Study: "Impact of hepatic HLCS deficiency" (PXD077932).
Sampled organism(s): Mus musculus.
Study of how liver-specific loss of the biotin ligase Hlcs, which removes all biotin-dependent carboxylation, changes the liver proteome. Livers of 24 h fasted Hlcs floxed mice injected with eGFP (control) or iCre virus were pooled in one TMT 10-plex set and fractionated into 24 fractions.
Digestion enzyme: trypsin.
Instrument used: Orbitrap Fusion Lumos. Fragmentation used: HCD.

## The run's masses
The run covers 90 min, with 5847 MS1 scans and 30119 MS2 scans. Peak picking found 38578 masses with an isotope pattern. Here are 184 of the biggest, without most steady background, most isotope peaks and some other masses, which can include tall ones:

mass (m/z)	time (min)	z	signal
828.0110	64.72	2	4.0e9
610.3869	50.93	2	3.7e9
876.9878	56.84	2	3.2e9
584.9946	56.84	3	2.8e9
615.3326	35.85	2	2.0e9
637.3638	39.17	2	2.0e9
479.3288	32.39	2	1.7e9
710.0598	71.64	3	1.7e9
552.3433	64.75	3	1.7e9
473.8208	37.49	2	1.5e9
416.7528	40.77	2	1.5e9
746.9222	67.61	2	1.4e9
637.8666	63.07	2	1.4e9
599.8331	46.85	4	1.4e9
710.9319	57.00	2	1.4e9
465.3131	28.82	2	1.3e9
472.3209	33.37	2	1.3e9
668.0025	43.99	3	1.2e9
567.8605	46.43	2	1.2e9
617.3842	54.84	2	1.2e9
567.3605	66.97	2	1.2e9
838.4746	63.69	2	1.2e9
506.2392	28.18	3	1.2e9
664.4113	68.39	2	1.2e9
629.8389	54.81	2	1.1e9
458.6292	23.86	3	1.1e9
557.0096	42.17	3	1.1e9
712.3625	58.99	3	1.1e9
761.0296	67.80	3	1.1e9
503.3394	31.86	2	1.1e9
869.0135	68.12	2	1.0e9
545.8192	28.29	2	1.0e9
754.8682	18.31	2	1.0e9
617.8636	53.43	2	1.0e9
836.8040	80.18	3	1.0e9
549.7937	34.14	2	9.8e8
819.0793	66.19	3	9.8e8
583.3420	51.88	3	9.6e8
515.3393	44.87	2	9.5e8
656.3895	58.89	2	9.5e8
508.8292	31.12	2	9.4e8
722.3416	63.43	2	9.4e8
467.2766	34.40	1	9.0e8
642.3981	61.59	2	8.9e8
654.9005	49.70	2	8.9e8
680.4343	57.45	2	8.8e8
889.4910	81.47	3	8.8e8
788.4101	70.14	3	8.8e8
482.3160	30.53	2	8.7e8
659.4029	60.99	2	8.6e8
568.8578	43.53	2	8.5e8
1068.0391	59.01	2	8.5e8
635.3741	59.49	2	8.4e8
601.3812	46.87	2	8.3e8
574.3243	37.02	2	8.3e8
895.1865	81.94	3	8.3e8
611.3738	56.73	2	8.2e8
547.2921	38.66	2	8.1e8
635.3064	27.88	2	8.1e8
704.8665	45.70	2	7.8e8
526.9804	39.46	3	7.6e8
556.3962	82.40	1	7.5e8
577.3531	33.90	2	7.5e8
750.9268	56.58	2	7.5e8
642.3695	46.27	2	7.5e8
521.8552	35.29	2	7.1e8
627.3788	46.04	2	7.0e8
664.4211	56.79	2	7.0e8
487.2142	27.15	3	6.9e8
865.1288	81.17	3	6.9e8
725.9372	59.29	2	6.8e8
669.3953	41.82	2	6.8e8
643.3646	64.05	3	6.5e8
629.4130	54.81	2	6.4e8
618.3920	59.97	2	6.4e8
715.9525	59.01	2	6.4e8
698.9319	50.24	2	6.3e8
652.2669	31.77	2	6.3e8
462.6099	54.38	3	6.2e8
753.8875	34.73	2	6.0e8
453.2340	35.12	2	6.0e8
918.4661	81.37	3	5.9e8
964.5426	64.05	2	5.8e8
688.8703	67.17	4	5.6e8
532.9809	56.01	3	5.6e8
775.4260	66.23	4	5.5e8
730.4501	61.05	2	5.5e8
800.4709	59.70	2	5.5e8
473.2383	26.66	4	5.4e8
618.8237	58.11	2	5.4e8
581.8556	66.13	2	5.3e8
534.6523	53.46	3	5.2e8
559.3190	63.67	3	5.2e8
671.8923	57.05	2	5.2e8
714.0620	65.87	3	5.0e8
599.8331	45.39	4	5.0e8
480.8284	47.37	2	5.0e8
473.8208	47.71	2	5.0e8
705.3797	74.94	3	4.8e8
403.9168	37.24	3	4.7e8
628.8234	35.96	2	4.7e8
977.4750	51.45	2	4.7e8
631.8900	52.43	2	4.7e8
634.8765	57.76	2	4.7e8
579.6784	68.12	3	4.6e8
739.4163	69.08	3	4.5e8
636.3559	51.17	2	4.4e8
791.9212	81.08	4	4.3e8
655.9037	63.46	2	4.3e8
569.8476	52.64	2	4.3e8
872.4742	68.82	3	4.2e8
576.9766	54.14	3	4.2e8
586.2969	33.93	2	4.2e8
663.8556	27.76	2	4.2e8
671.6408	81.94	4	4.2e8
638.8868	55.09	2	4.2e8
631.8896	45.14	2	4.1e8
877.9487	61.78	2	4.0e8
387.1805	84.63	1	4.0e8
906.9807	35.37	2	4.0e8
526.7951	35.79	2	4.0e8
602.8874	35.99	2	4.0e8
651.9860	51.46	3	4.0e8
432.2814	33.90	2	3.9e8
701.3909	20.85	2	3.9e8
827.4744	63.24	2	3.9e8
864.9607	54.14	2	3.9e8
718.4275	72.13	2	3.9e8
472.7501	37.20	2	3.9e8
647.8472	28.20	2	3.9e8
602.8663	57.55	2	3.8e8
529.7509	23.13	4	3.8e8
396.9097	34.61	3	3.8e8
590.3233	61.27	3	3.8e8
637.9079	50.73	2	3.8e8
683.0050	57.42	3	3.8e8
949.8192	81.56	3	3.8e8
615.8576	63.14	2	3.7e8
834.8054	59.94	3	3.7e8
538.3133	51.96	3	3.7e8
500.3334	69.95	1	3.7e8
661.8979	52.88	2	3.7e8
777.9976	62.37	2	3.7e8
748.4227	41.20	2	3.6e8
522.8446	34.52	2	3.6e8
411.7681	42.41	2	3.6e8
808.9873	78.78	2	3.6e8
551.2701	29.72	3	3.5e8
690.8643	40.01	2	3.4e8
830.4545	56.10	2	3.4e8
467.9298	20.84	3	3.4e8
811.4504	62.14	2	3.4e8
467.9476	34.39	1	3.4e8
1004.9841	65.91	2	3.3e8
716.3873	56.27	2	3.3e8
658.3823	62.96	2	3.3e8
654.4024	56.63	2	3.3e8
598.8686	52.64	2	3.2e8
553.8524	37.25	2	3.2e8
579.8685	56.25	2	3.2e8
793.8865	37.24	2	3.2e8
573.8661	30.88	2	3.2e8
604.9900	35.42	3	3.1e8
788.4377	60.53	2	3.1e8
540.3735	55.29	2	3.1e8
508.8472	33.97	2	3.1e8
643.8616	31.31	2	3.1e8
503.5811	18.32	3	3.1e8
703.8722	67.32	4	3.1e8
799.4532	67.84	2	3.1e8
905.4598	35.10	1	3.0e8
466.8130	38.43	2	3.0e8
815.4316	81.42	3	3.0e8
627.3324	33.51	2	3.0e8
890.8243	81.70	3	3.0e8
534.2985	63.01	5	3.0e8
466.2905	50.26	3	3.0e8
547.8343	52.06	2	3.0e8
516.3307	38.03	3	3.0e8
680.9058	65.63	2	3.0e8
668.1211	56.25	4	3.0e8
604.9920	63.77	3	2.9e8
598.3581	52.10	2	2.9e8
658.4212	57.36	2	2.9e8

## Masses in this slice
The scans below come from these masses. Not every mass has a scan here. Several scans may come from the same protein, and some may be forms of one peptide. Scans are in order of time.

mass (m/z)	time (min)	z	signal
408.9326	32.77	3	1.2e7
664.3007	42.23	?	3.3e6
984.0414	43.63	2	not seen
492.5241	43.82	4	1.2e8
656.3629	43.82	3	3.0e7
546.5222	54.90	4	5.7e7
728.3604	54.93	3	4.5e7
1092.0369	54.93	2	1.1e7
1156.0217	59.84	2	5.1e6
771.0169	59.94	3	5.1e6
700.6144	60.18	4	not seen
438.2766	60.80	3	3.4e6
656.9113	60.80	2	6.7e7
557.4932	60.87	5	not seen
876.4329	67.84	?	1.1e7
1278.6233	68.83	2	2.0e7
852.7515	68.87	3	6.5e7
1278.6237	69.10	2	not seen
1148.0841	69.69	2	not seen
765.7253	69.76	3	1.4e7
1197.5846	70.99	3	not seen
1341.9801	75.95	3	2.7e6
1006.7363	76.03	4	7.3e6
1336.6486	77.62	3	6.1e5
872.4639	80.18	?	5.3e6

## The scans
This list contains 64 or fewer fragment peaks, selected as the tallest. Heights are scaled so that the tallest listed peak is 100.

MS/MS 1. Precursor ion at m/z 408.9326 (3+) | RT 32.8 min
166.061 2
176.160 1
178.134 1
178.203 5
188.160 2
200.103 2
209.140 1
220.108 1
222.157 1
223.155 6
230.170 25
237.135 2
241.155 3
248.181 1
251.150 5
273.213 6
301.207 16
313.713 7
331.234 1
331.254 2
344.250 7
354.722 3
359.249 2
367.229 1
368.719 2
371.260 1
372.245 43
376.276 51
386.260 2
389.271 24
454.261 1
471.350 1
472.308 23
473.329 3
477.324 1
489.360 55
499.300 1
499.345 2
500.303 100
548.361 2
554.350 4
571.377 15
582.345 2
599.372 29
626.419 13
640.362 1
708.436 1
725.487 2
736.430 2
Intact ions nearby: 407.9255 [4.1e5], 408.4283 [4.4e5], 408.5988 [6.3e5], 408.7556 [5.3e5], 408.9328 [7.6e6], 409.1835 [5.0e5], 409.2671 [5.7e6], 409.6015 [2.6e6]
Call: (tmt)-AAQVHLK(tmt)
Posterior probability: 99%
Protein: Sarcosine dehydrogenase, mitochondrial (Sardh, Q99LB7)
What each peak is:
376.28  y1
489.36  y2
626.42  y3
313.71  y3^2+
725.49  y4
301.21  b1
372.25  b2
500.30  b3
599.37  b4
736.43  b5
368.72  b5^2+
359.25  y1-NH3
471.35  y2-H2O
582.35  b4-NH3
273.21  a1
344.25  a2
472.31  a3
571.38  a4
708.44  a5
200.10  internal-AQ
209.14  internal-VH-CO
223.16  internal-HL-CO
237.14  internal-VH
251.15  internal-HL
230.17  cleaved tag

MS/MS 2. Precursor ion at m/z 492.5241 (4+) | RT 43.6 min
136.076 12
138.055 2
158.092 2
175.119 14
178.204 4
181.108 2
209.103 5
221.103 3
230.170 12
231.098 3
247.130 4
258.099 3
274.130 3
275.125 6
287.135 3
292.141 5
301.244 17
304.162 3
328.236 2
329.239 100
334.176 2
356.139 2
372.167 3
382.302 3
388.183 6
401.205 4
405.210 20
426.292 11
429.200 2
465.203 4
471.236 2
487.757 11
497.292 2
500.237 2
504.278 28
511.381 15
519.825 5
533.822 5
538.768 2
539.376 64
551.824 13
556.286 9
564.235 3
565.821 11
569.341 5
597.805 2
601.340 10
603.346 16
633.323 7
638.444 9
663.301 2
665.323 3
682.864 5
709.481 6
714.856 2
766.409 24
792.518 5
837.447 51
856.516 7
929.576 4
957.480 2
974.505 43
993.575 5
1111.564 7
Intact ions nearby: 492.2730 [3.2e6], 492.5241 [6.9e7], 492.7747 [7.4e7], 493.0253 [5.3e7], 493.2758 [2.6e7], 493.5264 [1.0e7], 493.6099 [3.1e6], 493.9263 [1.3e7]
Call: (tmt)-VPLVAM(ox)HHAYVVTER
Posterior probability: 99%
Protein: Sarcosine dehydrogenase, mitochondrial (Sardh, Q99LB7)
What each peak is:
175.12  y1
304.16  y2
405.21  y3
504.28  y4
603.35  y5
766.41  y6
837.45  y7
974.51  y8
487.76  y8^2+
1111.56  y9
556.29  y9^2+
665.32  y11^2+
714.86  y12^2+
329.24  b1
426.29  b2
539.38  b3
638.44  b4
709.48  b5
856.52  b6
993.58  b7
497.29  b7^2+
565.82  b8^2+
601.34  b9^2+
158.09  y1-NH3
287.14  y2-NH3
388.18  y3-NH3
957.48  y8-NH3
633.32  y11-CH4SO^2+
792.52  b6-CH4SO
929.58  b7-CH4SO
301.24  a1
511.38  a3
181.11  internal-HA-CO
209.10  internal-HA
231.10  internal-TE
247.13  internal-HH-CO
275.13  internal-HH
334.18  internal-AYV
356.14  internal-AM(ox)H
372.17  internal-HAY
471.24  internal-HAYV
136.08  Imm-Y
230.17  cleaved tag

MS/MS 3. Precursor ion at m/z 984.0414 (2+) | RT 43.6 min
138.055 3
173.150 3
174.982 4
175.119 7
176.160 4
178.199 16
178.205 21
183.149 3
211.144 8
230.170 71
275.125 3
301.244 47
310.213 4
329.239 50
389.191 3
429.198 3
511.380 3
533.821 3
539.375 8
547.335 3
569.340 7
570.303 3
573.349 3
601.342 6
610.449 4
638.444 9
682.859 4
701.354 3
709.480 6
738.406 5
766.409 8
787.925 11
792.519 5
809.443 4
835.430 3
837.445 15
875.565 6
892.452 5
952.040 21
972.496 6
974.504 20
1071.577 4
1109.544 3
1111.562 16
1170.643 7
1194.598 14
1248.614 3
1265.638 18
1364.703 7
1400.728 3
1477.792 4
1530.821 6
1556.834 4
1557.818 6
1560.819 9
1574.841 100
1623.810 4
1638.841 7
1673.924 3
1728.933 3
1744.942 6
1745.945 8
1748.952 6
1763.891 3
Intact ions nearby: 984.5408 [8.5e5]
Same neutral mass as scan 2, at another charge and at about the same time. The peaks in common include scan 2's b4, b5, b9^2+, y1, y6, y7, y8 and y9.
Call: (tmt)-VPLVAM(ox)HHAYVVTER
Posterior probability: 99%
Protein: Sarcosine dehydrogenase, mitochondrial (Sardh, Q99LB7)
What each peak is:
175.12  y1
766.41  y6
837.45  y7
974.50  y8
1111.56  y9
1638.84  y14
329.24  b1
539.38  b3
638.44  b4
709.48  b5
601.34  b9^2+
1194.60  y10-CH4SO
1265.64  y11-CH4SO
1364.70  y12-CH4SO
1477.79  y13-CH4SO
1574.84  y14-CH4SO
792.52  b6-CH4SO
301.24  a1
511.38  a3
610.45  a4
952.04  precursor-CH4SO^2+
310.21  internal-PLV
230.17  cleaved tag

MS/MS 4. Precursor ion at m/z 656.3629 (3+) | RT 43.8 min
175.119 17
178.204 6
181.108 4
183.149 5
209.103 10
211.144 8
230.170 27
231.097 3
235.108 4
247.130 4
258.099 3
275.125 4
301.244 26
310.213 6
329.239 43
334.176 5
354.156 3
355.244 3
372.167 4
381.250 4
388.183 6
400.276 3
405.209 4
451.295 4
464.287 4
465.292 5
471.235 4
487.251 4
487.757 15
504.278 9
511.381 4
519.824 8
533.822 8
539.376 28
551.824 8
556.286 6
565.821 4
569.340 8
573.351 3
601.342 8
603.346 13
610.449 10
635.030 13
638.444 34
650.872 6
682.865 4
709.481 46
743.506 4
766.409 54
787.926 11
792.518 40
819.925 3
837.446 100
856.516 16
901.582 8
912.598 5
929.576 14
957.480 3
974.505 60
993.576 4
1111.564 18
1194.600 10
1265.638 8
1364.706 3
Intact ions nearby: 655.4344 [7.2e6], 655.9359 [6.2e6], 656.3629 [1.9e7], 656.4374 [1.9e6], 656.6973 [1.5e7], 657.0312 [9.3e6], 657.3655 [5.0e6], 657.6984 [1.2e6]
Same neutral mass as scan 2, at another charge and at about the same time. Shared peaks include that scan's y4, y5, y6, y7, y8, y8^2+, y9 and y9^2+.
Call: (tmt)-VPLVAM(ox)HHAYVVTER
Posterior probability: 99%
Protein: Sarcosine dehydrogenase, mitochondrial (Sardh, Q99LB7)
What each peak is:
175.12  y1
405.21  y3
504.28  y4
603.35  y5
766.41  y6
837.45  y7
974.51  y8
487.76  y8^2+
1111.56  y9
556.29  y9^2+
819.93  y14^2+
329.24  b1
539.38  b3
638.44  b4
709.48  b5
856.52  b6
993.58  b7
565.82  b8^2+
601.34  b9^2+
682.87  b10^2+
388.18  y3-NH3
487.25  y4-NH3
957.48  y8-NH3
1194.60  y10-CH4SO
1265.64  y11-CH4SO
1364.71  y12-CH4SO
787.93  y14-CH4SO^2+
792.52  b6-CH4SO
929.58  b7-CH4SO
301.24  a1
511.38  a3
610.45  a4
635.03  precursor-CH4SO^3+
181.11  internal-HA-CO
183.15  internal-PL-CO
209.10  internal-HA
211.14  internal-PL
231.10  internal-TE
235.11  internal-AY
247.13  internal-HH-CO
275.13  internal-HH
310.21  internal-PLV
334.18  internal-AYV
372.17  internal-HAY
381.25  internal-PLVA
471.24  internal-HAYV
230.17  cleaved tag

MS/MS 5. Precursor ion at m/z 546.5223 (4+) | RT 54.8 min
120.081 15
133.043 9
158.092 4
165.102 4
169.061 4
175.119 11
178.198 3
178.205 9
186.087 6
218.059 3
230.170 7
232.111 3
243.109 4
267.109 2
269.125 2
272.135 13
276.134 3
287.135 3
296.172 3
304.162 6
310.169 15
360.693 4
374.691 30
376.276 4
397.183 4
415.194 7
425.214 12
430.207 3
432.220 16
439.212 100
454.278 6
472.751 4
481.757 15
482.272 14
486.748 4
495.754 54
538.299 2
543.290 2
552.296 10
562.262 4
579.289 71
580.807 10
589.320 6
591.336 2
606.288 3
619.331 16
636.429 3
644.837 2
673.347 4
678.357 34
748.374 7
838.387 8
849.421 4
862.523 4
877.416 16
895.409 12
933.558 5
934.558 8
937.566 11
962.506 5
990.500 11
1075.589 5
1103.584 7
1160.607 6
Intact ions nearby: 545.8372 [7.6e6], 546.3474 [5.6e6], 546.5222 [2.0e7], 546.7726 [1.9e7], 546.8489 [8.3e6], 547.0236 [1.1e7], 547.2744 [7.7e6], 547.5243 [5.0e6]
Call: RDPLHEELLGQGC(cam)VFQER
Posterior probability: 99%
Protein: Sarcosine dehydrogenase, mitochondrial (Sardh, Q99LB7)
What each peak is:
175.12  y1
304.16  y2
432.22  y3
579.29  y4
678.36  y5
838.39  y6
895.41  y7
272.14  b2
482.27  b4
619.33  b5
310.17  b5^2+
748.37  b6
374.69  b6^2+
877.42  b7
439.21  b7^2+
990.50  b8
495.75  b8^2+
1103.58  b9
552.30  b9^2+
1160.61  b10
580.81  b10^2+
644.84  b11^2+
673.35  b12^2+
158.09  y1-NH3
287.14  y2-NH3
415.19  y3-NH3
562.26  y4-NH3
430.21  b7-H2O^2+
486.75  b8-H2O^2+
543.29  b9-H2O^2+
454.28  a4
591.34  a5
849.42  a7
962.51  a8
1075.59  a9
186.09  internal-GQ
218.06  internal-GC(cam)
243.11  internal-GQG
267.11  internal-HE
276.13  internal-FQ
606.29  internal-PLHEE
120.08  Imm-F
133.04  Imm-C(cam)

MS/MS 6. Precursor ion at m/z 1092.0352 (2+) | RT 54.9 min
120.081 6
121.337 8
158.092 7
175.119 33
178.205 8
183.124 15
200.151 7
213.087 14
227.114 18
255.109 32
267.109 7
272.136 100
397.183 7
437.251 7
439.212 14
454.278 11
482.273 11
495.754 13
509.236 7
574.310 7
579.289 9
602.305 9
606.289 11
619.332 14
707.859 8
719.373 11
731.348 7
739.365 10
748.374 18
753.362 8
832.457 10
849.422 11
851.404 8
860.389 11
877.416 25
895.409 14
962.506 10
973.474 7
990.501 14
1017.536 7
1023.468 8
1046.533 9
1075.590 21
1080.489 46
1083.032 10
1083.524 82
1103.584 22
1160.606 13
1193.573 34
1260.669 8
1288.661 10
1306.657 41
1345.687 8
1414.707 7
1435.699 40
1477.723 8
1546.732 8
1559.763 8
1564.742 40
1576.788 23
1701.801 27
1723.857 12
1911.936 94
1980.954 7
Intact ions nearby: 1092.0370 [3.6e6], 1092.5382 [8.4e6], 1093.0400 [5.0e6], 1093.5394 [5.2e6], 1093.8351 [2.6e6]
The same neutral mass as scan 5, in a different charge state and at about the same time. Shared peaks include scan 5's b6, b7, b8, b9, b10, y1, y4 and y7.
Call: RDPLHEELLGQGC(cam)VFQER
Posterior probability: 99%
Protein: Sarcosine dehydrogenase, mitochondrial (Sardh, Q99LB7)
What each peak is:
175.12  y1
579.29  y4
895.41  y7
1023.47  y8
1080.49  y9
1193.57  y10
1306.66  y11
1435.70  y12
1564.74  y13
1701.80  y14
851.40  y14^2+
1911.94  y16
272.14  b2
482.27  b4
619.33  b5
748.37  b6
877.42  b7
990.50  b8
1103.58  b9
1160.61  b10
1288.66  b11
1345.69  b12
753.36  b13^2+
158.09  y1-NH3
1546.73  y13-H2O
255.11  b2-NH3
602.31  b5-NH3
731.35  b6-NH3
860.39  b7-NH3
973.47  b8-NH3
454.28  a4
849.42  a7
962.51  a8
1075.59  a9
1260.67  a11
1083.03  precursor-H2O^2+
1083.52  precursor-NH3^2+
213.09  internal-DP
267.11  internal-HE
509.24  internal-LHEE
606.29  internal-PLHEE
719.37  internal-PLHEEL
120.08  Imm-F

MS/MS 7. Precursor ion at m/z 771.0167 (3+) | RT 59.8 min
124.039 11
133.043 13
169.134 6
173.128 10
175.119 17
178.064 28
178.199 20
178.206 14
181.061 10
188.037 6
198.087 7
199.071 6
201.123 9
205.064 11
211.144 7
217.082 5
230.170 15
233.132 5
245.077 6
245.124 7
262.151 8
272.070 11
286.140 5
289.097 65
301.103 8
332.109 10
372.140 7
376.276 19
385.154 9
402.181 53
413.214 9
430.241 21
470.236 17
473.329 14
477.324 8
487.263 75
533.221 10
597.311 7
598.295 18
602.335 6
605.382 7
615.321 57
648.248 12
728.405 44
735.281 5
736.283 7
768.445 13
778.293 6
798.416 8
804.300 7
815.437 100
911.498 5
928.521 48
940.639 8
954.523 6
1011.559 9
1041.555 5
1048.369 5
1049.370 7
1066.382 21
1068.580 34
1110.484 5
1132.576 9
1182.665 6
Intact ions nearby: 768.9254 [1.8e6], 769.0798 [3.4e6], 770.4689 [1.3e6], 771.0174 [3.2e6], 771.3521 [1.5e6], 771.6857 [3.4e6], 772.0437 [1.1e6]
Call: C(cam)QLMDSSEDLGM(ox)LSIQGPASR
Posterior probability: 99%
Protein: Sarcosine dehydrogenase, mitochondrial (Sardh, Q99LB7)
What each peak is:
175.12  y1
262.15  y2
430.24  y4
487.26  y5
615.32  y6
728.41  y7
815.44  y8
928.52  y9
1132.58  y11
289.10  b2
402.18  b3
533.22  b4
648.25  b5
735.28  b6
1066.38  b9
245.12  y2-NH3
413.21  y4-NH3
470.24  y5-NH3
597.31  y6-H2O
598.30  y6-NH3
798.42  y8-NH3
911.50  y9-NH3
1011.56  y10-CH4SO
1068.58  y11-CH4SO
272.07  b2-NH3
385.15  b3-NH3
804.30  b7-H2O
1048.37  b9-H2O
133.04  a1
173.13  internal-LS-CO
199.07  internal-SE-H2O
201.12  internal-LS
205.06  internal-GM(ox)
217.08  internal-SE
245.08  internal-ED
286.14  internal-DLG
332.11  internal-SED

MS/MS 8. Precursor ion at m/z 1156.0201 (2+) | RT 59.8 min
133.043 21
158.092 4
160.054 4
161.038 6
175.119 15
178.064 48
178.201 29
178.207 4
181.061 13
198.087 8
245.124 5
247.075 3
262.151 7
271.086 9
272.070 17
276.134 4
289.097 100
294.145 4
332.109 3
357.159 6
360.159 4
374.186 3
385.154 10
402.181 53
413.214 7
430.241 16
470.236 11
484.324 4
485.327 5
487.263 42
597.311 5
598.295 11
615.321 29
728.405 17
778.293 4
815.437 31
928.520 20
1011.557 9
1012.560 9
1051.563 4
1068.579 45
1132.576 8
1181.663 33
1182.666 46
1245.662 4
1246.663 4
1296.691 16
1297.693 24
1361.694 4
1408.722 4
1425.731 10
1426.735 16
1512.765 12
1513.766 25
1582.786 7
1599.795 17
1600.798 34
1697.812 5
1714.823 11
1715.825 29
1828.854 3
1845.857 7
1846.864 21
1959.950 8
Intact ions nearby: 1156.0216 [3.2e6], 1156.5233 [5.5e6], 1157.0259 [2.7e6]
Same neutral mass as scan 7, in a different charge state and at about the same time. Shared peaks include scan 7's y2, y4, y5, y6, y7, y8, y9 and y11.
Call: C(cam)QLMDSSEDLGM(ox)LSIQGPASR
Posterior probability: 99%
Protein: Sarcosine dehydrogenase, mitochondrial (Sardh, Q99LB7)
What each peak is:
175.12  y1
262.15  y2
430.24  y4
487.26  y5
615.32  y6
728.41  y7
815.44  y8
928.52  y9
1132.58  y11
1245.66  y12
289.10  b2
402.18  b3
158.09  y1-NH3
245.12  y2-NH3
413.21  y4-NH3
470.24  y5-NH3
597.31  y6-H2O
598.30  y6-NH3
1011.56  y10-CH4SO
1068.58  y11-CH4SO
1181.66  y12-CH4SO
1296.69  y13-CH4SO
1425.73  y14-CH4SO
1512.77  y15-CH4SO
1599.80  y16-CH4SO
1714.82  y17-CH4SO
1845.86  y18-CH4SO
271.09  b2-H2O
272.07  b2-NH3
385.15  b3-NH3
133.04  a1
374.19  a3
247.08  internal-MD
332.11  internal-SED
360.16  internal-LMD
1012.56  y10-CH4SO M+1
1182.67  y12-CH4SO M+1
1246.66  y12 M+1
1297.69  y13-CH4SO M+1
1426.74  y14-CH4SO M+1

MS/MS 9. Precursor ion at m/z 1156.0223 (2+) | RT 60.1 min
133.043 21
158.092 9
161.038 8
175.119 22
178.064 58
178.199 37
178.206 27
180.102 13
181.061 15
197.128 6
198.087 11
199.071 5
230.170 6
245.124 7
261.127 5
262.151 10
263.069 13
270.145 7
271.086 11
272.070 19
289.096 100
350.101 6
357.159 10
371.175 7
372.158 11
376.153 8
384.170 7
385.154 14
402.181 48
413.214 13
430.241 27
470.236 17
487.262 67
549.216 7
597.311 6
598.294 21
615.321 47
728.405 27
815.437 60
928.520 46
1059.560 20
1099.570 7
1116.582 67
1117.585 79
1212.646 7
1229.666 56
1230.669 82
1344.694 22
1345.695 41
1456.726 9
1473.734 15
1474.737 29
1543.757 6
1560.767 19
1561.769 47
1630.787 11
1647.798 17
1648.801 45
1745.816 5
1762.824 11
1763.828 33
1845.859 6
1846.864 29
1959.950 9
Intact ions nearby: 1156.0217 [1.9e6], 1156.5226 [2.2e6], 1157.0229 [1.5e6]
Same neutral mass as scan 7, in a different charge state and at about the same time. A modification may sit on another residue here, which would move the fragments between the two sites. Shared peaks include that scan's y1, y2, y4, y5, y6, y7, y8 and y9.
Call: C(cam)QLM(ox)DSSEDLGMLSIQGPASR
Posterior probability: 99%
Protein: Sarcosine dehydrogenase, mitochondrial (Sardh, Q99LB7)
What each peak is:
175.12  y1
262.15  y2
430.24  y4
487.26  y5
615.32  y6
728.41  y7
815.44  y8
928.52  y9
1059.56  y10
1116.58  y11
1229.67  y12
1344.69  y13
1473.73  y14
1560.77  y15
1647.80  y16
1762.82  y17
289.10  b2
402.18  b3
549.22  b4
158.09  y1-NH3
245.12  y2-NH3
413.21  y4-NH3
470.24  y5-NH3
597.31  y6-H2O
598.29  y6-NH3
1212.65  y12-NH3
1630.79  y16-NH3
1845.86  y18-CH4SO
271.09  b2-H2O
272.07  b2-NH3
384.17  b3-H2O
385.15  b3-NH3
133.04  a1
261.13  internal-LM(ox)
263.07  internal-M(ox)D
350.10  internal-M(ox)DS
376.15  internal-LM(ox)D
1117.59  y11 M+1
1230.67  y12 M+1

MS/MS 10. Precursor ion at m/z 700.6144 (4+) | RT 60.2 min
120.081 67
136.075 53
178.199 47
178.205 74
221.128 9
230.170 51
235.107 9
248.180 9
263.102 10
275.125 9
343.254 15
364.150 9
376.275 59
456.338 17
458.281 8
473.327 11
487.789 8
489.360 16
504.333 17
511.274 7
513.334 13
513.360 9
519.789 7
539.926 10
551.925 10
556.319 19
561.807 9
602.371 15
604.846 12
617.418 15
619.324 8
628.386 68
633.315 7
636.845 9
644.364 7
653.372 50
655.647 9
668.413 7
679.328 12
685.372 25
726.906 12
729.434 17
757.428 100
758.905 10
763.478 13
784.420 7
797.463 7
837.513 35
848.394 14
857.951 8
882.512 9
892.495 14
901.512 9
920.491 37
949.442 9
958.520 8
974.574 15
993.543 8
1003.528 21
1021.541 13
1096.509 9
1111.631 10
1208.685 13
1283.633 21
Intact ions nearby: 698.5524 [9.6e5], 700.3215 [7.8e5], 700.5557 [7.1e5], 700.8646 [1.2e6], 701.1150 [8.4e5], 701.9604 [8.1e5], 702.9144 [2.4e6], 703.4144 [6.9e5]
Call: (tmt)-LLGDEYTFDFPPHHHM(ox)IQK(tmt)
Posterior probability: 99%
Protein: Sarcosine dehydrogenase, mitochondrial (Sardh, Q99LB7)
What each peak is:
376.28  y1
504.33  y2
617.42  y3
901.51  y5
519.79  y6^2+
636.85  y8^2+
685.37  y9^2+
758.91  y10^2+
343.25  b1
456.34  b2
513.36  b3
628.39  b4
757.43  b5
920.49  b6
1021.54  b7
1283.63  b9
679.33  b15^3+
837.51  y5-CH4SO
974.57  y6-CH4SO
487.79  y6-CH4SO^2+
511.27  y6-NH3^2+
1111.63  y7-CH4SO
1208.69  y8-CH4SO
604.85  y8-CH4SO^2+
653.37  y9-CH4SO^2+
726.91  y10-CH4SO^2+
1003.53  b7-H2O
729.43  a5
892.50  a6
993.54  a7
235.11  internal-FD-CO
263.10  internal-FD
275.13  internal-HH
364.15  internal-TFD
120.08  Imm-F
136.08  Imm-Y
230.17  cleaved tag

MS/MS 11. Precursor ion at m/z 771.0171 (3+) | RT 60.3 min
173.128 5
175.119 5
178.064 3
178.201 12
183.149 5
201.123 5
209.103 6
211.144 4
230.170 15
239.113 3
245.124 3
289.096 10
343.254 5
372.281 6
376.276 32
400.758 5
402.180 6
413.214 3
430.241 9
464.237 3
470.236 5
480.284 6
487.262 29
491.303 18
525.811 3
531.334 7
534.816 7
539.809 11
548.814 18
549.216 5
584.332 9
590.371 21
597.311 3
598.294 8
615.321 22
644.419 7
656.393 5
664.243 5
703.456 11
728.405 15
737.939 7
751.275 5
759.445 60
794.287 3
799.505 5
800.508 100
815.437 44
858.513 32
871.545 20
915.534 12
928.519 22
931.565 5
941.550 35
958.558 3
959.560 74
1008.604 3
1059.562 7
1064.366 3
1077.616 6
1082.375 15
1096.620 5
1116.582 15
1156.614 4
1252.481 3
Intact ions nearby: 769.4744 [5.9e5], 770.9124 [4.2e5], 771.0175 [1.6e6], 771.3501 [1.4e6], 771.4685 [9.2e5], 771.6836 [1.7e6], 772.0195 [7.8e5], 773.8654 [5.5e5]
The same neutral mass as scan 9, in a different charge state and at about the same time. The peaks in common include that scan's y4, y5, y6, y7, y8, y9, y10 and y11.
Call: C(cam)QLM(ox)DSSEDLGMLSIQGPASR
Posterior probability: 99%
Protein: Sarcosine dehydrogenase, mitochondrial (Sardh, Q99LB7)
What each peak is:
175.12  y1
430.24  y4
487.26  y5
615.32  y6
728.41  y7
815.44  y8
928.52  y9
1059.56  y10
1116.58  y11
289.10  b2
402.18  b3
549.22  b4
664.24  b5
751.28  b6
1082.38  b9
1252.48  b11
245.12  y2-NH3
413.21  y4-NH3
470.24  y5-NH3
597.31  y6-H2O
598.29  y6-NH3
1064.37  b9-H2O

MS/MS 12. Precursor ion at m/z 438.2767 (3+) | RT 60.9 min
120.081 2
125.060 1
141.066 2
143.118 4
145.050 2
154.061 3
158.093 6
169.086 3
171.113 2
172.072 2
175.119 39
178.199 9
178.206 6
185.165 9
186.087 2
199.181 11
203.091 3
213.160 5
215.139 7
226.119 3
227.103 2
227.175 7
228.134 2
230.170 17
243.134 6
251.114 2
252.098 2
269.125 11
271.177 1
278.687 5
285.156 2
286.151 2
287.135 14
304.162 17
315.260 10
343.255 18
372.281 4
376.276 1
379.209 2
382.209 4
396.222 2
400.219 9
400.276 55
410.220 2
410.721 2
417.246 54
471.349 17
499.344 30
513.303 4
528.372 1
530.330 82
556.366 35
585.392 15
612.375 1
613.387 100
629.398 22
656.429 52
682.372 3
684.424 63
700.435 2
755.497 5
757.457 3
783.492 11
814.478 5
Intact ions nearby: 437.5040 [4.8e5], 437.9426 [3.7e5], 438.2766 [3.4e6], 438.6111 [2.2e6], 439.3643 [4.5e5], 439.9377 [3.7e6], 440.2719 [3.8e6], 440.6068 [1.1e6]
Call: (tmt)-LGVGGAVLLER
Posterior probability: 99%
Protein: Sarcosine dehydrogenase, mitochondrial (Sardh, Q99LB7)
What each peak is:
175.12  y1
304.16  y2
417.25  y3
530.33  y4
629.40  y5
700.44  y6
757.46  y7
814.48  y8
343.26  b1
400.28  b2
499.34  b3
556.37  b4
613.39  b5
684.42  b6
783.49  b7
158.09  y1-NH3
286.15  y2-H2O
287.14  y2-NH3
400.22  y3-NH3
513.30  y4-NH3
612.38  y5-NH3
315.26  a1
372.28  a2
471.35  a3
528.37  a4
585.39  a5
656.43  a6
755.50  a7
143.12  internal-AV-CO
171.11  internal-AV
185.17  internal-VL-CO
186.09  internal-GGA
199.18  internal-LL-CO
213.16  internal-VL
215.14  internal-LE-CO
227.18  internal-LL
228.13  internal-GAV
243.13  internal-LE
285.16  internal-VGGA
230.17  cleaved tag

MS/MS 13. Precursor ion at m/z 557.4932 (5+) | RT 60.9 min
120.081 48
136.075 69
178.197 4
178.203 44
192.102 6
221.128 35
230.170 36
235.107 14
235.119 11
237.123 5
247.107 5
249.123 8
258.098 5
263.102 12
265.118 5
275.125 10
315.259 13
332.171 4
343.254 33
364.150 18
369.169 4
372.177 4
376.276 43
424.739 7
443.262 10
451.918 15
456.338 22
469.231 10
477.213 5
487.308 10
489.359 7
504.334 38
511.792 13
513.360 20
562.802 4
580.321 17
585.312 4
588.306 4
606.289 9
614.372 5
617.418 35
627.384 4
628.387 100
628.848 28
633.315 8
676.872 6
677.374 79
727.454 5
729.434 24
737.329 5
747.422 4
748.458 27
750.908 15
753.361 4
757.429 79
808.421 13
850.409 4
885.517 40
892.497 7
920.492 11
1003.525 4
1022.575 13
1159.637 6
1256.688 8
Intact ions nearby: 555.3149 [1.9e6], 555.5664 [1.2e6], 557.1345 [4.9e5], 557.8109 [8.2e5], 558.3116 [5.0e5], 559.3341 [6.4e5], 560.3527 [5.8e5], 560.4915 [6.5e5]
Relative to scan 10, this peptide measures about 16.00 Da lighter. The peaks in common include scan 10's b2, b3, b4, b5, b6, y1, y2 and y3. Shifted by that mass, divided by the ion's charge: that scan's y5 to 885.52, y6^2+ to 511.79, y8^2+ to 628.85, y9^2+ to 677.37, y10^2+ to 750.91.
Call: (tmt)-LLGDEYTFDFPPHHHMIQK(tmt)
Posterior probability: 99%
Protein: Sarcosine dehydrogenase, mitochondrial (Sardh, Q99LB7)
What each peak is:
376.28  y1
504.33  y2
617.42  y3
748.46  y4
885.52  y5
443.26  y5^2+
1022.58  y6
511.79  y6^2+
1159.64  y7
580.32  y7^2+
1256.69  y8
628.85  y8^2+
677.37  y9^2+
451.92  y9^3+
750.91  y10^2+
808.42  y11^2+
588.31  y12^3+
343.25  b1
456.34  b2
513.36  b3
628.39  b4
757.43  b5
920.49  b6
487.31  y2-NH3
1003.53  b7-H2O
315.26  a1
729.43  a5
892.50  a6
221.13  internal-TF-CO
235.11  internal-FD-CO
235.12  internal-PH
237.12  internal-YT-CO
247.11  internal-YT-H2O
249.12  internal-TF
263.10  internal-FD
265.12  internal-YT
275.13  internal-HH
332.17  internal-PPH
364.15  internal-TFD
372.18  internal-PHH
469.23  internal-PPHH
606.29  internal-PPHHH
737.33  internal-PPHHHM
753.36  internal-PHHHMI
120.08  Imm-F
136.08  Imm-Y
230.17  cleaved tag

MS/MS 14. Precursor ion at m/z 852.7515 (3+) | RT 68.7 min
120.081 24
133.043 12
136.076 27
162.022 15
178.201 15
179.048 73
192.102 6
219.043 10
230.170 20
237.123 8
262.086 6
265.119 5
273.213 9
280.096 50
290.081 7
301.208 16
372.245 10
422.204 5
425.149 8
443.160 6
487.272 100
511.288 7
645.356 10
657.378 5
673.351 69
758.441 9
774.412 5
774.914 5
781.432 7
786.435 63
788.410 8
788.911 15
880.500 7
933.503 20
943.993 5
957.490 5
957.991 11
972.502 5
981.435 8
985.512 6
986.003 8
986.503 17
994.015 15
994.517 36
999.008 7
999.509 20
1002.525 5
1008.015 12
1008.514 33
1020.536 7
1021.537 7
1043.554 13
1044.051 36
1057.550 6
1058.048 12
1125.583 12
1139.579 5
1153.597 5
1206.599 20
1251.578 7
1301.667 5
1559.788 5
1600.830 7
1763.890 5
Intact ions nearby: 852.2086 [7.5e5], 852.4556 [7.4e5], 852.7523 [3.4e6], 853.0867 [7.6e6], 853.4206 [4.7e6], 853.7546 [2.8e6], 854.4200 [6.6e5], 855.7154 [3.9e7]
Call: (tmt)-AADWLFSADVNRPPGSTVYTC(cam)
Posterior probability: 99%
Protein: Sarcosine dehydrogenase, mitochondrial (Sardh, Q99LB7)
What each peak is:
179.05  y1
280.10  y2
443.16  y3
981.44  y9
1251.58  y11
301.21  b1
372.25  b2
487.27  b3
673.35  b4
786.44  b5
933.50  b6
1020.54  b7
1206.60  b9
788.41  b12^2+
957.49  b16^2+
1008.02  b17^2+
1057.55  b18^2+
262.09  y2-H2O
425.15  y3-H2O
1002.53  b7-H2O
999.01  b17-H2O^2+
999.51  b17-NH3^2+
273.21  a1
645.36  a4
758.44  a5
237.12  internal-YT-CO
265.12  internal-YT
120.08  Imm-F
133.04  Imm-C(cam)
136.08  Imm-Y
230.17  cleaved tag
788.91  b12^2+ M+1
957.99  b16^2+ M+1
1021.54  b7 M+1
1058.05  b18^2+ M+1

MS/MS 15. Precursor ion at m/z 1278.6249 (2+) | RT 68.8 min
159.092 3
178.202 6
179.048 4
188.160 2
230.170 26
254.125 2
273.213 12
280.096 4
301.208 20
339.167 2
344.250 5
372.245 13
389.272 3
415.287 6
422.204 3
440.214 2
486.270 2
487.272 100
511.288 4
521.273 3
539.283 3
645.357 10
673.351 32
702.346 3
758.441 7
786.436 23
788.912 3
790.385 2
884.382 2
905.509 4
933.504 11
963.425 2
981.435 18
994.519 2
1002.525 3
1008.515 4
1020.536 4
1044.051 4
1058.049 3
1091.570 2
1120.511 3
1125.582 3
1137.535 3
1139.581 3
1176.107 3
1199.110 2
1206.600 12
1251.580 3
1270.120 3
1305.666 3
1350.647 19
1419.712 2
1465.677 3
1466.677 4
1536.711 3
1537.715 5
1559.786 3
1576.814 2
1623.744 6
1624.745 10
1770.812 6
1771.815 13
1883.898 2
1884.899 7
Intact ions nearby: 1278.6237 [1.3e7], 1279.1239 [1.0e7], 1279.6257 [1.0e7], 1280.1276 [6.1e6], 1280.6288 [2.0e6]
Same neutral mass as scan 14, in a different charge state and at about the same time. Shared peaks include scan 14's b5, b6, b7, b9, y1, y2, y9 and y11.
Call: (tmt)-AADWLFSADVNRPPGSTVYTC(cam)
Posterior probability: 99%
Protein: Sarcosine dehydrogenase, mitochondrial (Sardh, Q99LB7)
What each peak is:
179.05  y1
280.10  y2
884.38  y8
981.44  y9
1137.54  y10
1251.58  y11
1350.65  y12
1465.68  y13
1536.71  y14
1623.74  y15
1770.81  y16
1883.90  y17
301.21  b1
372.25  b2
487.27  b3
673.35  b4
786.44  b5
933.50  b6
1020.54  b7
1091.57  b8
1206.60  b9
1305.67  b10
1419.71  b11
963.43  y9-H2O
1120.51  y10-NH3
1002.53  b7-H2O
273.21  a1
344.25  a2
645.36  a4
758.44  a5
905.51  a6
1270.12  precursor-NH3^2+
339.17  internal-PPGS
440.21  internal-PPGST
539.28  internal-PPGSTV
159.09  Imm-W
230.17  cleaved tag
1466.68  y13 M+1
1537.72  y14 M+1
1624.75  y15 M+1

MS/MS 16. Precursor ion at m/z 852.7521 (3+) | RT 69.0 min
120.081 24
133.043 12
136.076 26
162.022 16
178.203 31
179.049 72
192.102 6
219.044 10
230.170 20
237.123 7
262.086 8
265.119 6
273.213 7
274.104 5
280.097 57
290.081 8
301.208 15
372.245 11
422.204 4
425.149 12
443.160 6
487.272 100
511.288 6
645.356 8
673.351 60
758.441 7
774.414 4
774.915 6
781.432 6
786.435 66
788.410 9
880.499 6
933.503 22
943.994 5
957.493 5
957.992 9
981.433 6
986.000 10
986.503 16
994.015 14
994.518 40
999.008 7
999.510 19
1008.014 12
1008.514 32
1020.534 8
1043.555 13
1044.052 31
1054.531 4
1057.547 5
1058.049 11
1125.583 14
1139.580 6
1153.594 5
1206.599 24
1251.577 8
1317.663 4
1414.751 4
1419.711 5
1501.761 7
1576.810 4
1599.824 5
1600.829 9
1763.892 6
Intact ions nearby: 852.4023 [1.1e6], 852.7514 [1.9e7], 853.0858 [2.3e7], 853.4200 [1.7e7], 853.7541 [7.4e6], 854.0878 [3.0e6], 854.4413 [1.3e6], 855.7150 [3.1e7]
The same neutral mass as scan 15, in a different charge state and at about the same time. Recurring here: scan 15's b6, b7, b9, b11, y1, y2, y9 and y11.
Call: (tmt)-AADWLFSADVNRPPGSTVYTC(cam)
Posterior probability: 99%
Protein: Sarcosine dehydrogenase, mitochondrial (Sardh, Q99LB7)
What each peak is:
179.05  y1
280.10  y2
443.16  y3
981.43  y9
1251.58  y11
301.21  b1
372.25  b2
487.27  b3
673.35  b4
786.44  b5
933.50  b6
1020.53  b7
1206.60  b9
1419.71  b11
788.41  b12^2+
957.49  b16^2+
1008.01  b17^2+
1057.55  b18^2+
262.09  y2-H2O
425.15  y3-H2O
999.01  b17-H2O^2+
999.51  b17-NH3^2+
273.21  a1
645.36  a4
758.44  a5
237.12  internal-YT-CO
265.12  internal-YT
274.10  internal-SAD
120.08  Imm-F
133.04  Imm-C(cam)
136.08  Imm-Y
230.17  cleaved tag
957.99  b16^2+ M+1
1058.05  b18^2+ M+1

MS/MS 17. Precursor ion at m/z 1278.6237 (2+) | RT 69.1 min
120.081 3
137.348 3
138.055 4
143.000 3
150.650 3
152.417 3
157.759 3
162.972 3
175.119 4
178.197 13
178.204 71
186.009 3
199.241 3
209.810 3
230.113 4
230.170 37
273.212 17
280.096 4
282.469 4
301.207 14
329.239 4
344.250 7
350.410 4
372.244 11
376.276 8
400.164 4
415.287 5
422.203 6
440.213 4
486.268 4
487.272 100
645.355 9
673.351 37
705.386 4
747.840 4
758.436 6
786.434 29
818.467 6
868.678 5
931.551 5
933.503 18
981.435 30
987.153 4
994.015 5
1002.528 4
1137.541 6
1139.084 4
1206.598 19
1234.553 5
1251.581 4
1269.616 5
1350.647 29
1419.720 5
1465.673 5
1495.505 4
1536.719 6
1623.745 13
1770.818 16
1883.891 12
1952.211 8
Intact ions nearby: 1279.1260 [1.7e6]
Same neutral mass as scan 14, in a different charge state and at about the same time. Recurring here: scan 14's b3, b4, b5, b6, b9, y2, y9 and y11.
Call: (tmt)-AADWLFSADVNRPPGSTVYTC(cam)
Posterior probability: 99%
Protein: Sarcosine dehydrogenase, mitochondrial (Sardh, Q99LB7)
What each peak is:
280.10  y2
981.44  y9
1137.54  y10
1251.58  y11
1350.65  y12
1465.67  y13
1536.72  y14
1623.75  y15
1770.82  y16
1883.89  y17
301.21  b1
372.24  b2
487.27  b3
673.35  b4
786.43  b5
933.50  b6
1206.60  b9
1419.72  b11
1139.08  b19^2+
1234.55  y11-NH3
1002.53  b7-H2O
273.21  a1
344.25  a2
645.36  a4
758.44  a5
1269.62  precursor-H2O^2+
440.21  internal-PPGST
120.08  Imm-F
230.17  cleaved tag

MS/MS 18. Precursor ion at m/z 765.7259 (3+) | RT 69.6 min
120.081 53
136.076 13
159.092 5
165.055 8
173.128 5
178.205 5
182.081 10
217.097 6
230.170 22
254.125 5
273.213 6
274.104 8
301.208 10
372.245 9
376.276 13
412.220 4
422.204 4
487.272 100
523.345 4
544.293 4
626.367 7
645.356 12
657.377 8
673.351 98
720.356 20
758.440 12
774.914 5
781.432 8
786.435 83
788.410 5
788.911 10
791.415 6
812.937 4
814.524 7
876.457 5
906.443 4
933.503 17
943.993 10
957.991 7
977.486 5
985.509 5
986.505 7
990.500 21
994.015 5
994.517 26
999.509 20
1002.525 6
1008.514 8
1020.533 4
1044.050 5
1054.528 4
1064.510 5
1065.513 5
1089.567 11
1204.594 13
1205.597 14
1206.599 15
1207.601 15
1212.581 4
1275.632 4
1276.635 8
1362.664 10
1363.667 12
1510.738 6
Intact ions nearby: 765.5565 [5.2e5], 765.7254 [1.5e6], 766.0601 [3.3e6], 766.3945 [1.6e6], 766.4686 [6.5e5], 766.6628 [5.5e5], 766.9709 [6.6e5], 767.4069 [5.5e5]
Against scan 14, this peptide measures about 261.08 Da lighter. The peaks in common include scan 14's b2, b3, b4, b5, b6, b7, b9 and b12^2+. Moved by the same mass: that scan's y3 to 182.08 (y1 here), y9 to 720.36 (y7 here), y11 to 990.50 (y9 here).
Call: (tmt)-AADWLFSADVNRPPGSTVY
Posterior probability: 99%
Protein: Sarcosine dehydrogenase, mitochondrial (Sardh, Q99LB7)
What each peak is:
182.08  y1
720.36  y7
876.46  y8
990.50  y9
1089.57  y10
1204.59  y11
1275.63  y12
1362.66  y13
301.21  b1
372.25  b2
487.27  b3
673.35  b4
786.44  b5
933.50  b6
1020.53  b7
1206.60  b9
788.41  b12^2+
1002.53  b7-H2O
999.51  b17-NH3^2+
273.21  a1
645.36  a4
758.44  a5
274.10  internal-SAD
120.08  Imm-F
136.08  Imm-Y
159.09  Imm-W
230.17  cleaved tag
1205.60  y11 M+1
1207.60  b9 M+1
1363.67  y13 M+1

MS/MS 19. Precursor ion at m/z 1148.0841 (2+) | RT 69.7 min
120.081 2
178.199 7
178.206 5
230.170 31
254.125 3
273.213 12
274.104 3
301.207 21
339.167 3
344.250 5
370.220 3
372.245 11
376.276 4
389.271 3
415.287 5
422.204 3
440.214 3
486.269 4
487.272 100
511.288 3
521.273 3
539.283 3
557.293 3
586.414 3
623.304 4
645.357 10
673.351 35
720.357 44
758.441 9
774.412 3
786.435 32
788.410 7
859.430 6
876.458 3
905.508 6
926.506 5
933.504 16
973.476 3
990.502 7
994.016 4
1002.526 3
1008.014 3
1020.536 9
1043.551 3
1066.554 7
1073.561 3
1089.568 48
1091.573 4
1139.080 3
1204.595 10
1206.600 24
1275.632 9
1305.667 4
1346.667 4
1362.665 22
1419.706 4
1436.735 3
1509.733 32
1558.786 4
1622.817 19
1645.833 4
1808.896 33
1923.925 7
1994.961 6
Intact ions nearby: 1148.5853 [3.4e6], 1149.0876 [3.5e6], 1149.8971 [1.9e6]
Same neutral mass as scan 18, in a different charge state and at about the same time. Recurring here: scan 18's b12^2+, y7, y8, y9, y10, y11, y12 and y13.
Call: (tmt)-AADWLFSADVNRPPGSTVY
Posterior probability: 99%
Protein: Sarcosine dehydrogenase, mitochondrial (Sardh, Q99LB7)
What each peak is:
623.30  y6
720.36  y7
876.46  y8
990.50  y9
1089.57  y10
1204.60  y11
1275.63  y12
1362.67  y13
1509.73  y14
1622.82  y15
1808.90  y16
1923.93  y17
1994.96  y18
301.21  b1
372.25  b2
487.27  b3
673.35  b4
786.44  b5
933.50  b6
1020.54  b7
1091.57  b8
1206.60  b9
1305.67  b10
1419.71  b11
788.41  b12^2+
1008.01  b17^2+
859.43  y8-NH3
973.48  y9-NH3
1002.53  b7-H2O
1073.56  b8-H2O
1558.79  b12-NH3
273.21  a1
344.25  a2
645.36  a4
758.44  a5
905.51  a6
1139.08  precursor-H2O^2+
274.10  internal-SAD
339.17  internal-PPGS
370.22  internal-VNR
440.21  internal-PPGST
539.28  internal-PPGSTV
120.08  Imm-F
230.17  cleaved tag

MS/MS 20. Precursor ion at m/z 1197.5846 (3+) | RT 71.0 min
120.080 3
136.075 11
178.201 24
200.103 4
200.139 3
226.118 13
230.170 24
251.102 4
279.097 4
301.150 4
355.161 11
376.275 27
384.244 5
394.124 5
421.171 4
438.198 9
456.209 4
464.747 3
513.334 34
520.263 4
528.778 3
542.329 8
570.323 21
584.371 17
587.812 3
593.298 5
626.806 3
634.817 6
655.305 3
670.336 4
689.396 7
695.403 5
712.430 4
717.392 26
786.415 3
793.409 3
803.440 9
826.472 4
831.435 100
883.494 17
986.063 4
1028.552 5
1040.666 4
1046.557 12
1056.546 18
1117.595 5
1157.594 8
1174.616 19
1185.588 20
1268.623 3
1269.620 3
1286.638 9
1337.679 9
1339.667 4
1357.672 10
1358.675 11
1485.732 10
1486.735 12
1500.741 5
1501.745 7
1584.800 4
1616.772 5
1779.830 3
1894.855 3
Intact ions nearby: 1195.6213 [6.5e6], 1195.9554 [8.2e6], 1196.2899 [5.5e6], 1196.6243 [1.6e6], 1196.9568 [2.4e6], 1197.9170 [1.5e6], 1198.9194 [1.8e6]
Call: (tmt)-PGWFNPQETAQVLDYDYYGAYGNQAHK(tmt)
Posterior probability: 99%
Protein: Sarcosine dehydrogenase, mitochondrial (Sardh, Q99LB7)
What each peak is:
376.28  y1
513.33  y2
584.37  y3
712.43  y4
826.47  y5
883.49  y6
1046.56  y7
1117.60  y8
1174.62  y9
587.81  y9^2+
1337.68  y10
1500.74  y11
384.24  b2
570.32  b3
717.39  b4
831.44  b5
1056.55  b7
1185.59  b8
1286.64  b9
1357.67  b10
1485.73  b11
1584.80  b12
695.40  y4-NH3
1157.59  y9-NH3
1268.62  b9-H2O
1269.62  b9-NH3
1339.67  b10-H2O
542.33  a3
689.40  a4
803.44  a5
1028.55  a7
200.10  internal-AQ
226.12  internal-PQ
251.10  internal-DY-CO
279.10  internal-DY
301.15  internal-TAQ
355.16  internal-PQE
394.12  internal-DYD
456.21  internal-PQET
655.31  internal-PQETAQ
120.08  Imm-F
136.08  Imm-Y
230.17  cleaved tag
1358.68  b10 M+1
1486.74  b11 M+1
1501.75  y11 M+1

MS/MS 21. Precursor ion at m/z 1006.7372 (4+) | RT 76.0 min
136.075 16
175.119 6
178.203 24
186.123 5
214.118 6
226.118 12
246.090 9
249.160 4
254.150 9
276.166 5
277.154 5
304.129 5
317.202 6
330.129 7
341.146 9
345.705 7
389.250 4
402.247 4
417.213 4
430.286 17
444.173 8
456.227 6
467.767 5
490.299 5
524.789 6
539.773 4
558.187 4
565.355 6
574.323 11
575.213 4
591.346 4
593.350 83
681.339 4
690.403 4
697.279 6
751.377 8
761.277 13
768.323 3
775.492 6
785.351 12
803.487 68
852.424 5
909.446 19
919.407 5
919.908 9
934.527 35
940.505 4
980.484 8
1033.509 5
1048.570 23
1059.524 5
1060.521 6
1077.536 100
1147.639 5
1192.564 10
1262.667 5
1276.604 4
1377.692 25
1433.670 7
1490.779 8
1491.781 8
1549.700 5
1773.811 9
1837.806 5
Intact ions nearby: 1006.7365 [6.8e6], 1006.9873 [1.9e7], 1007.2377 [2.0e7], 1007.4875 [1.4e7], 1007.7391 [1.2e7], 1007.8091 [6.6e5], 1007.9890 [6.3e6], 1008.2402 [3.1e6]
Call: (tmt)-SLYPLMNVDDLYGTLYVPQDGTM(ox)DPAGTC(cam)TTLTR
Posterior probability: 99%
Protein: Sarcosine dehydrogenase, mitochondrial (Sardh, Q99LB7)
What each peak is:
175.12  y1
276.17  y2
389.25  y3
490.30  y4
591.35  y5
751.38  y6
852.42  y7
909.45  y8
980.48  y9
1077.54  y10
1192.56  y11
1837.81  y17
919.41  y17^2+
317.20  b1
430.29  b2
593.35  b3
690.40  b4
803.49  b5
934.53  b6
1048.57  b7
1147.64  b8
1262.67  b9
1377.69  b10
1490.78  b11
186.12  y3-H2O^2+
574.32  y5-NH3
1059.52  y10-H2O
1433.67  y14-CH4SO
1773.81  y17-CH4SO
565.36  a3
775.49  a5
214.12  internal-NV
226.12  internal-PQ
246.09  internal-MN
249.16  internal-LY-CO
277.15  internal-LY
330.13  internal-VDD
341.15  internal-PQD
444.17  internal-NVDD
456.23  internal-PLMN
136.08  Imm-Y
919.91  y17^2+ M+1
1060.52  y10-H2O M+1
1491.78  b11 M+1

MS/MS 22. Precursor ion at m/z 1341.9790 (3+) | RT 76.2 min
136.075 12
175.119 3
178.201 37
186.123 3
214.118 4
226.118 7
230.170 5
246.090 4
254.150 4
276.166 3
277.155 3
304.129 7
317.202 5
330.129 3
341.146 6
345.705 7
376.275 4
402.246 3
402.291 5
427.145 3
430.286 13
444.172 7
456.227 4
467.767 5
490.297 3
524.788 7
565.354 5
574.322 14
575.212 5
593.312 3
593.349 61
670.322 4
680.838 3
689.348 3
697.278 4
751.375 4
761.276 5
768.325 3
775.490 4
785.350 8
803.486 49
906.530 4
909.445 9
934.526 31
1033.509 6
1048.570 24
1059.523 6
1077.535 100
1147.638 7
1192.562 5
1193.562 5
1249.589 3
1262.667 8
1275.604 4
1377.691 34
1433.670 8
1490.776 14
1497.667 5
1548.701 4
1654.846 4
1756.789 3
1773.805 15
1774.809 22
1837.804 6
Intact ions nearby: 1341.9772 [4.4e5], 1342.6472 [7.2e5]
Same neutral mass as scan 21, in a different charge state and at about the same time. The peaks in common include that scan's y1, y2, y4, y6, y8, y10, y11 and y17.
Call: (tmt)-SLYPLMNVDDLYGTLYVPQDGTM(ox)DPAGTC(cam)TTLTR
Posterior probability: 99%
Protein: Sarcosine dehydrogenase, mitochondrial (Sardh, Q99LB7)
What each peak is:
175.12  y1
276.17  y2
490.30  y4
751.38  y6
909.45  y8
1077.54  y10
1192.56  y11
1497.67  y14
1837.80  y17
317.20  b1
430.29  b2
593.35  b3
803.49  b5
934.53  b6
1048.57  b7
1147.64  b8
1262.67  b9
1377.69  b10
1490.78  b11
186.12  y3-H2O^2+
574.32  y5-NH3
1059.52  y10-H2O
1275.60  y12-CH4SO
1433.67  y14-CH4SO
1548.70  y15-CH4SO
1773.81  y17-CH4SO
402.29  a2
565.35  a3
775.49  a5
906.53  a6
214.12  internal-NV
226.12  internal-PQ
246.09  internal-MN
277.16  internal-LY
330.13  internal-VDD
341.15  internal-PQD
444.17  internal-NVDD
456.23  internal-PLMN
670.32  internal-PLMNVD
136.08  Imm-Y
230.17  cleaved tag
1193.56  y11 M+1
1774.81  y17-CH4SO M+1

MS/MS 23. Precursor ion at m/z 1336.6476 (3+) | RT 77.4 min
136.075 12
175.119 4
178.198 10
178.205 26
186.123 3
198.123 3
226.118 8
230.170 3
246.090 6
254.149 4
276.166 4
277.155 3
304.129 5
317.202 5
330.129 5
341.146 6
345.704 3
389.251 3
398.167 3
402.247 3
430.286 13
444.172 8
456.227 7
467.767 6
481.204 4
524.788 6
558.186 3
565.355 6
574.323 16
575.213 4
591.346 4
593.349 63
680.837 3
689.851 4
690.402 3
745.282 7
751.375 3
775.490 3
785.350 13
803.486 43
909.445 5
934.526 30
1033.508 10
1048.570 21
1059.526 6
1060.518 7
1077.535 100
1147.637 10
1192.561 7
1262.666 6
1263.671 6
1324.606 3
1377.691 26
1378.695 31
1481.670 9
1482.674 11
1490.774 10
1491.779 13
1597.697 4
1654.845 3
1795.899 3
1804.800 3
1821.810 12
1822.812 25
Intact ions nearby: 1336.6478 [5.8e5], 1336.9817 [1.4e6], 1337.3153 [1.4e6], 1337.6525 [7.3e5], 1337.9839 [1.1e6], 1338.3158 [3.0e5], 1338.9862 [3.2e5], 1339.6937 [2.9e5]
Against scan 22, this peptide measures about 15.99 Da lighter. The peaks in common include scan 22's b10, b11, y1, y2, y6, y8, y10 and y11. Shifted by that mass: scan 22's y14 to 1481.67, y17 to 1821.81.
Call: (tmt)-SLYPLMNVDDLYGTLYVPQDGTMDPAGTC(cam)TTLTR
Posterior probability: 99%
Protein: Sarcosine dehydrogenase, mitochondrial (Sardh, Q99LB7)
What each peak is:
175.12  y1
276.17  y2
389.25  y3
591.35  y5
751.38  y6
909.45  y8
1077.54  y10
1192.56  y11
1481.67  y14
1821.81  y17
317.20  b1
430.29  b2
593.35  b3
690.40  b4
803.49  b5
934.53  b6
1048.57  b7
1147.64  b8
1262.67  b9
1377.69  b10
1490.77  b11
186.12  y3-H2O^2+
574.32  y5-NH3
1059.53  y10-H2O
565.36  a3
775.49  a5
198.12  internal-PQ-CO
226.12  internal-PQ
246.09  internal-MN
277.16  internal-LY
330.13  internal-VDD
341.15  internal-PQD
398.17  internal-PQDG
444.17  internal-NVDD
456.23  internal-PLMN
136.08  Imm-Y
230.17  cleaved tag
1263.67  b9 M+1
1378.70  b10 M+1
1482.67  y14 M+1
1491.78  b11 M+1
1822.81  y17 M+1

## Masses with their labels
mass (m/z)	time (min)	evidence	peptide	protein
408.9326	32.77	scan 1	(tmt)-AAQVHLK(tmt)	Sardh
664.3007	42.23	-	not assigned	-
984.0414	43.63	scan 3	(tmt)-VPLVAM(ox)HHAYVVTER	Sardh
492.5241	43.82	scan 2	(tmt)-VPLVAM(ox)HHAYVVTER	Sardh
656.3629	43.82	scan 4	(tmt)-VPLVAM(ox)HHAYVVTER	Sardh
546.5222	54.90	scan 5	RDPLHEELLGQGC(cam)VFQER	Sardh
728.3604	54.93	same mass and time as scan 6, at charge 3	RDPLHEELLGQGC(cam)VFQER	Sardh
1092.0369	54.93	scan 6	RDPLHEELLGQGC(cam)VFQER	Sardh
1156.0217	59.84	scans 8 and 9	C(cam)QLM(ox)DSSEDLGMLSIQGPASR	Sardh
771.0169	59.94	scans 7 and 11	C(cam)QLMDSSEDLGM(ox)LSIQGPASR	Sardh
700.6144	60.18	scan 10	(tmt)-LLGDEYTFDFPPHHHM(ox)IQK(tmt)	Sardh
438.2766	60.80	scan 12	(tmt)-LGVGGAVLLER	Sardh
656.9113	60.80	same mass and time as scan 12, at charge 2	(tmt)-LGVGGAVLLER	Sardh
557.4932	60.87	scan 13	(tmt)-LLGDEYTFDFPPHHHMIQK(tmt)	Sardh
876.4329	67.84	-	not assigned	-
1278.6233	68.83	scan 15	(tmt)-AADWLFSADVNRPPGSTVYTC(cam)	Sardh
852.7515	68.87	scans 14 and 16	(tmt)-AADWLFSADVNRPPGSTVYTC(cam)	Sardh
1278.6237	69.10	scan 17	(tmt)-AADWLFSADVNRPPGSTVYTC(cam)	Sardh
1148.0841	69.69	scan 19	(tmt)-AADWLFSADVNRPPGSTVY	Sardh
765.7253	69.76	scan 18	(tmt)-AADWLFSADVNRPPGSTVY	Sardh
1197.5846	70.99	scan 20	(tmt)-PGWFNPQETAQVLDYDYYGAYGNQAHK(tmt)	Sardh
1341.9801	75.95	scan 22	(tmt)-SLYPLMNVDDLYGTLYVPQDGTM(ox)DPAGTC(cam)TTLTR	Sardh
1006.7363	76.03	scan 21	(tmt)-SLYPLMNVDDLYGTLYVPQDGTM(ox)DPAGTC(cam)TTLTR	Sardh
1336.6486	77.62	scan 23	(tmt)-SLYPLMNVDDLYGTLYVPQDGTMDPAGTC(cam)TTLTR	Sardh
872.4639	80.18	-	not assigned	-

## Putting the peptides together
- Scans 1, 2, 3, 4, 5, 6, 7, 8, 9, 10, 11, 12, 13, 14, 15, 16, 17, 18, 19, 20, 21, 22 and 23: 10 peptides of Sarcosine dehydrogenase, mitochondrial (Sardh, Q99LB7). These scans cover residues 89-99, 190-223, 287-301, 486-503, 509-535, 542-560, 590-610, 672-692 and 899-905 of its 919 residues.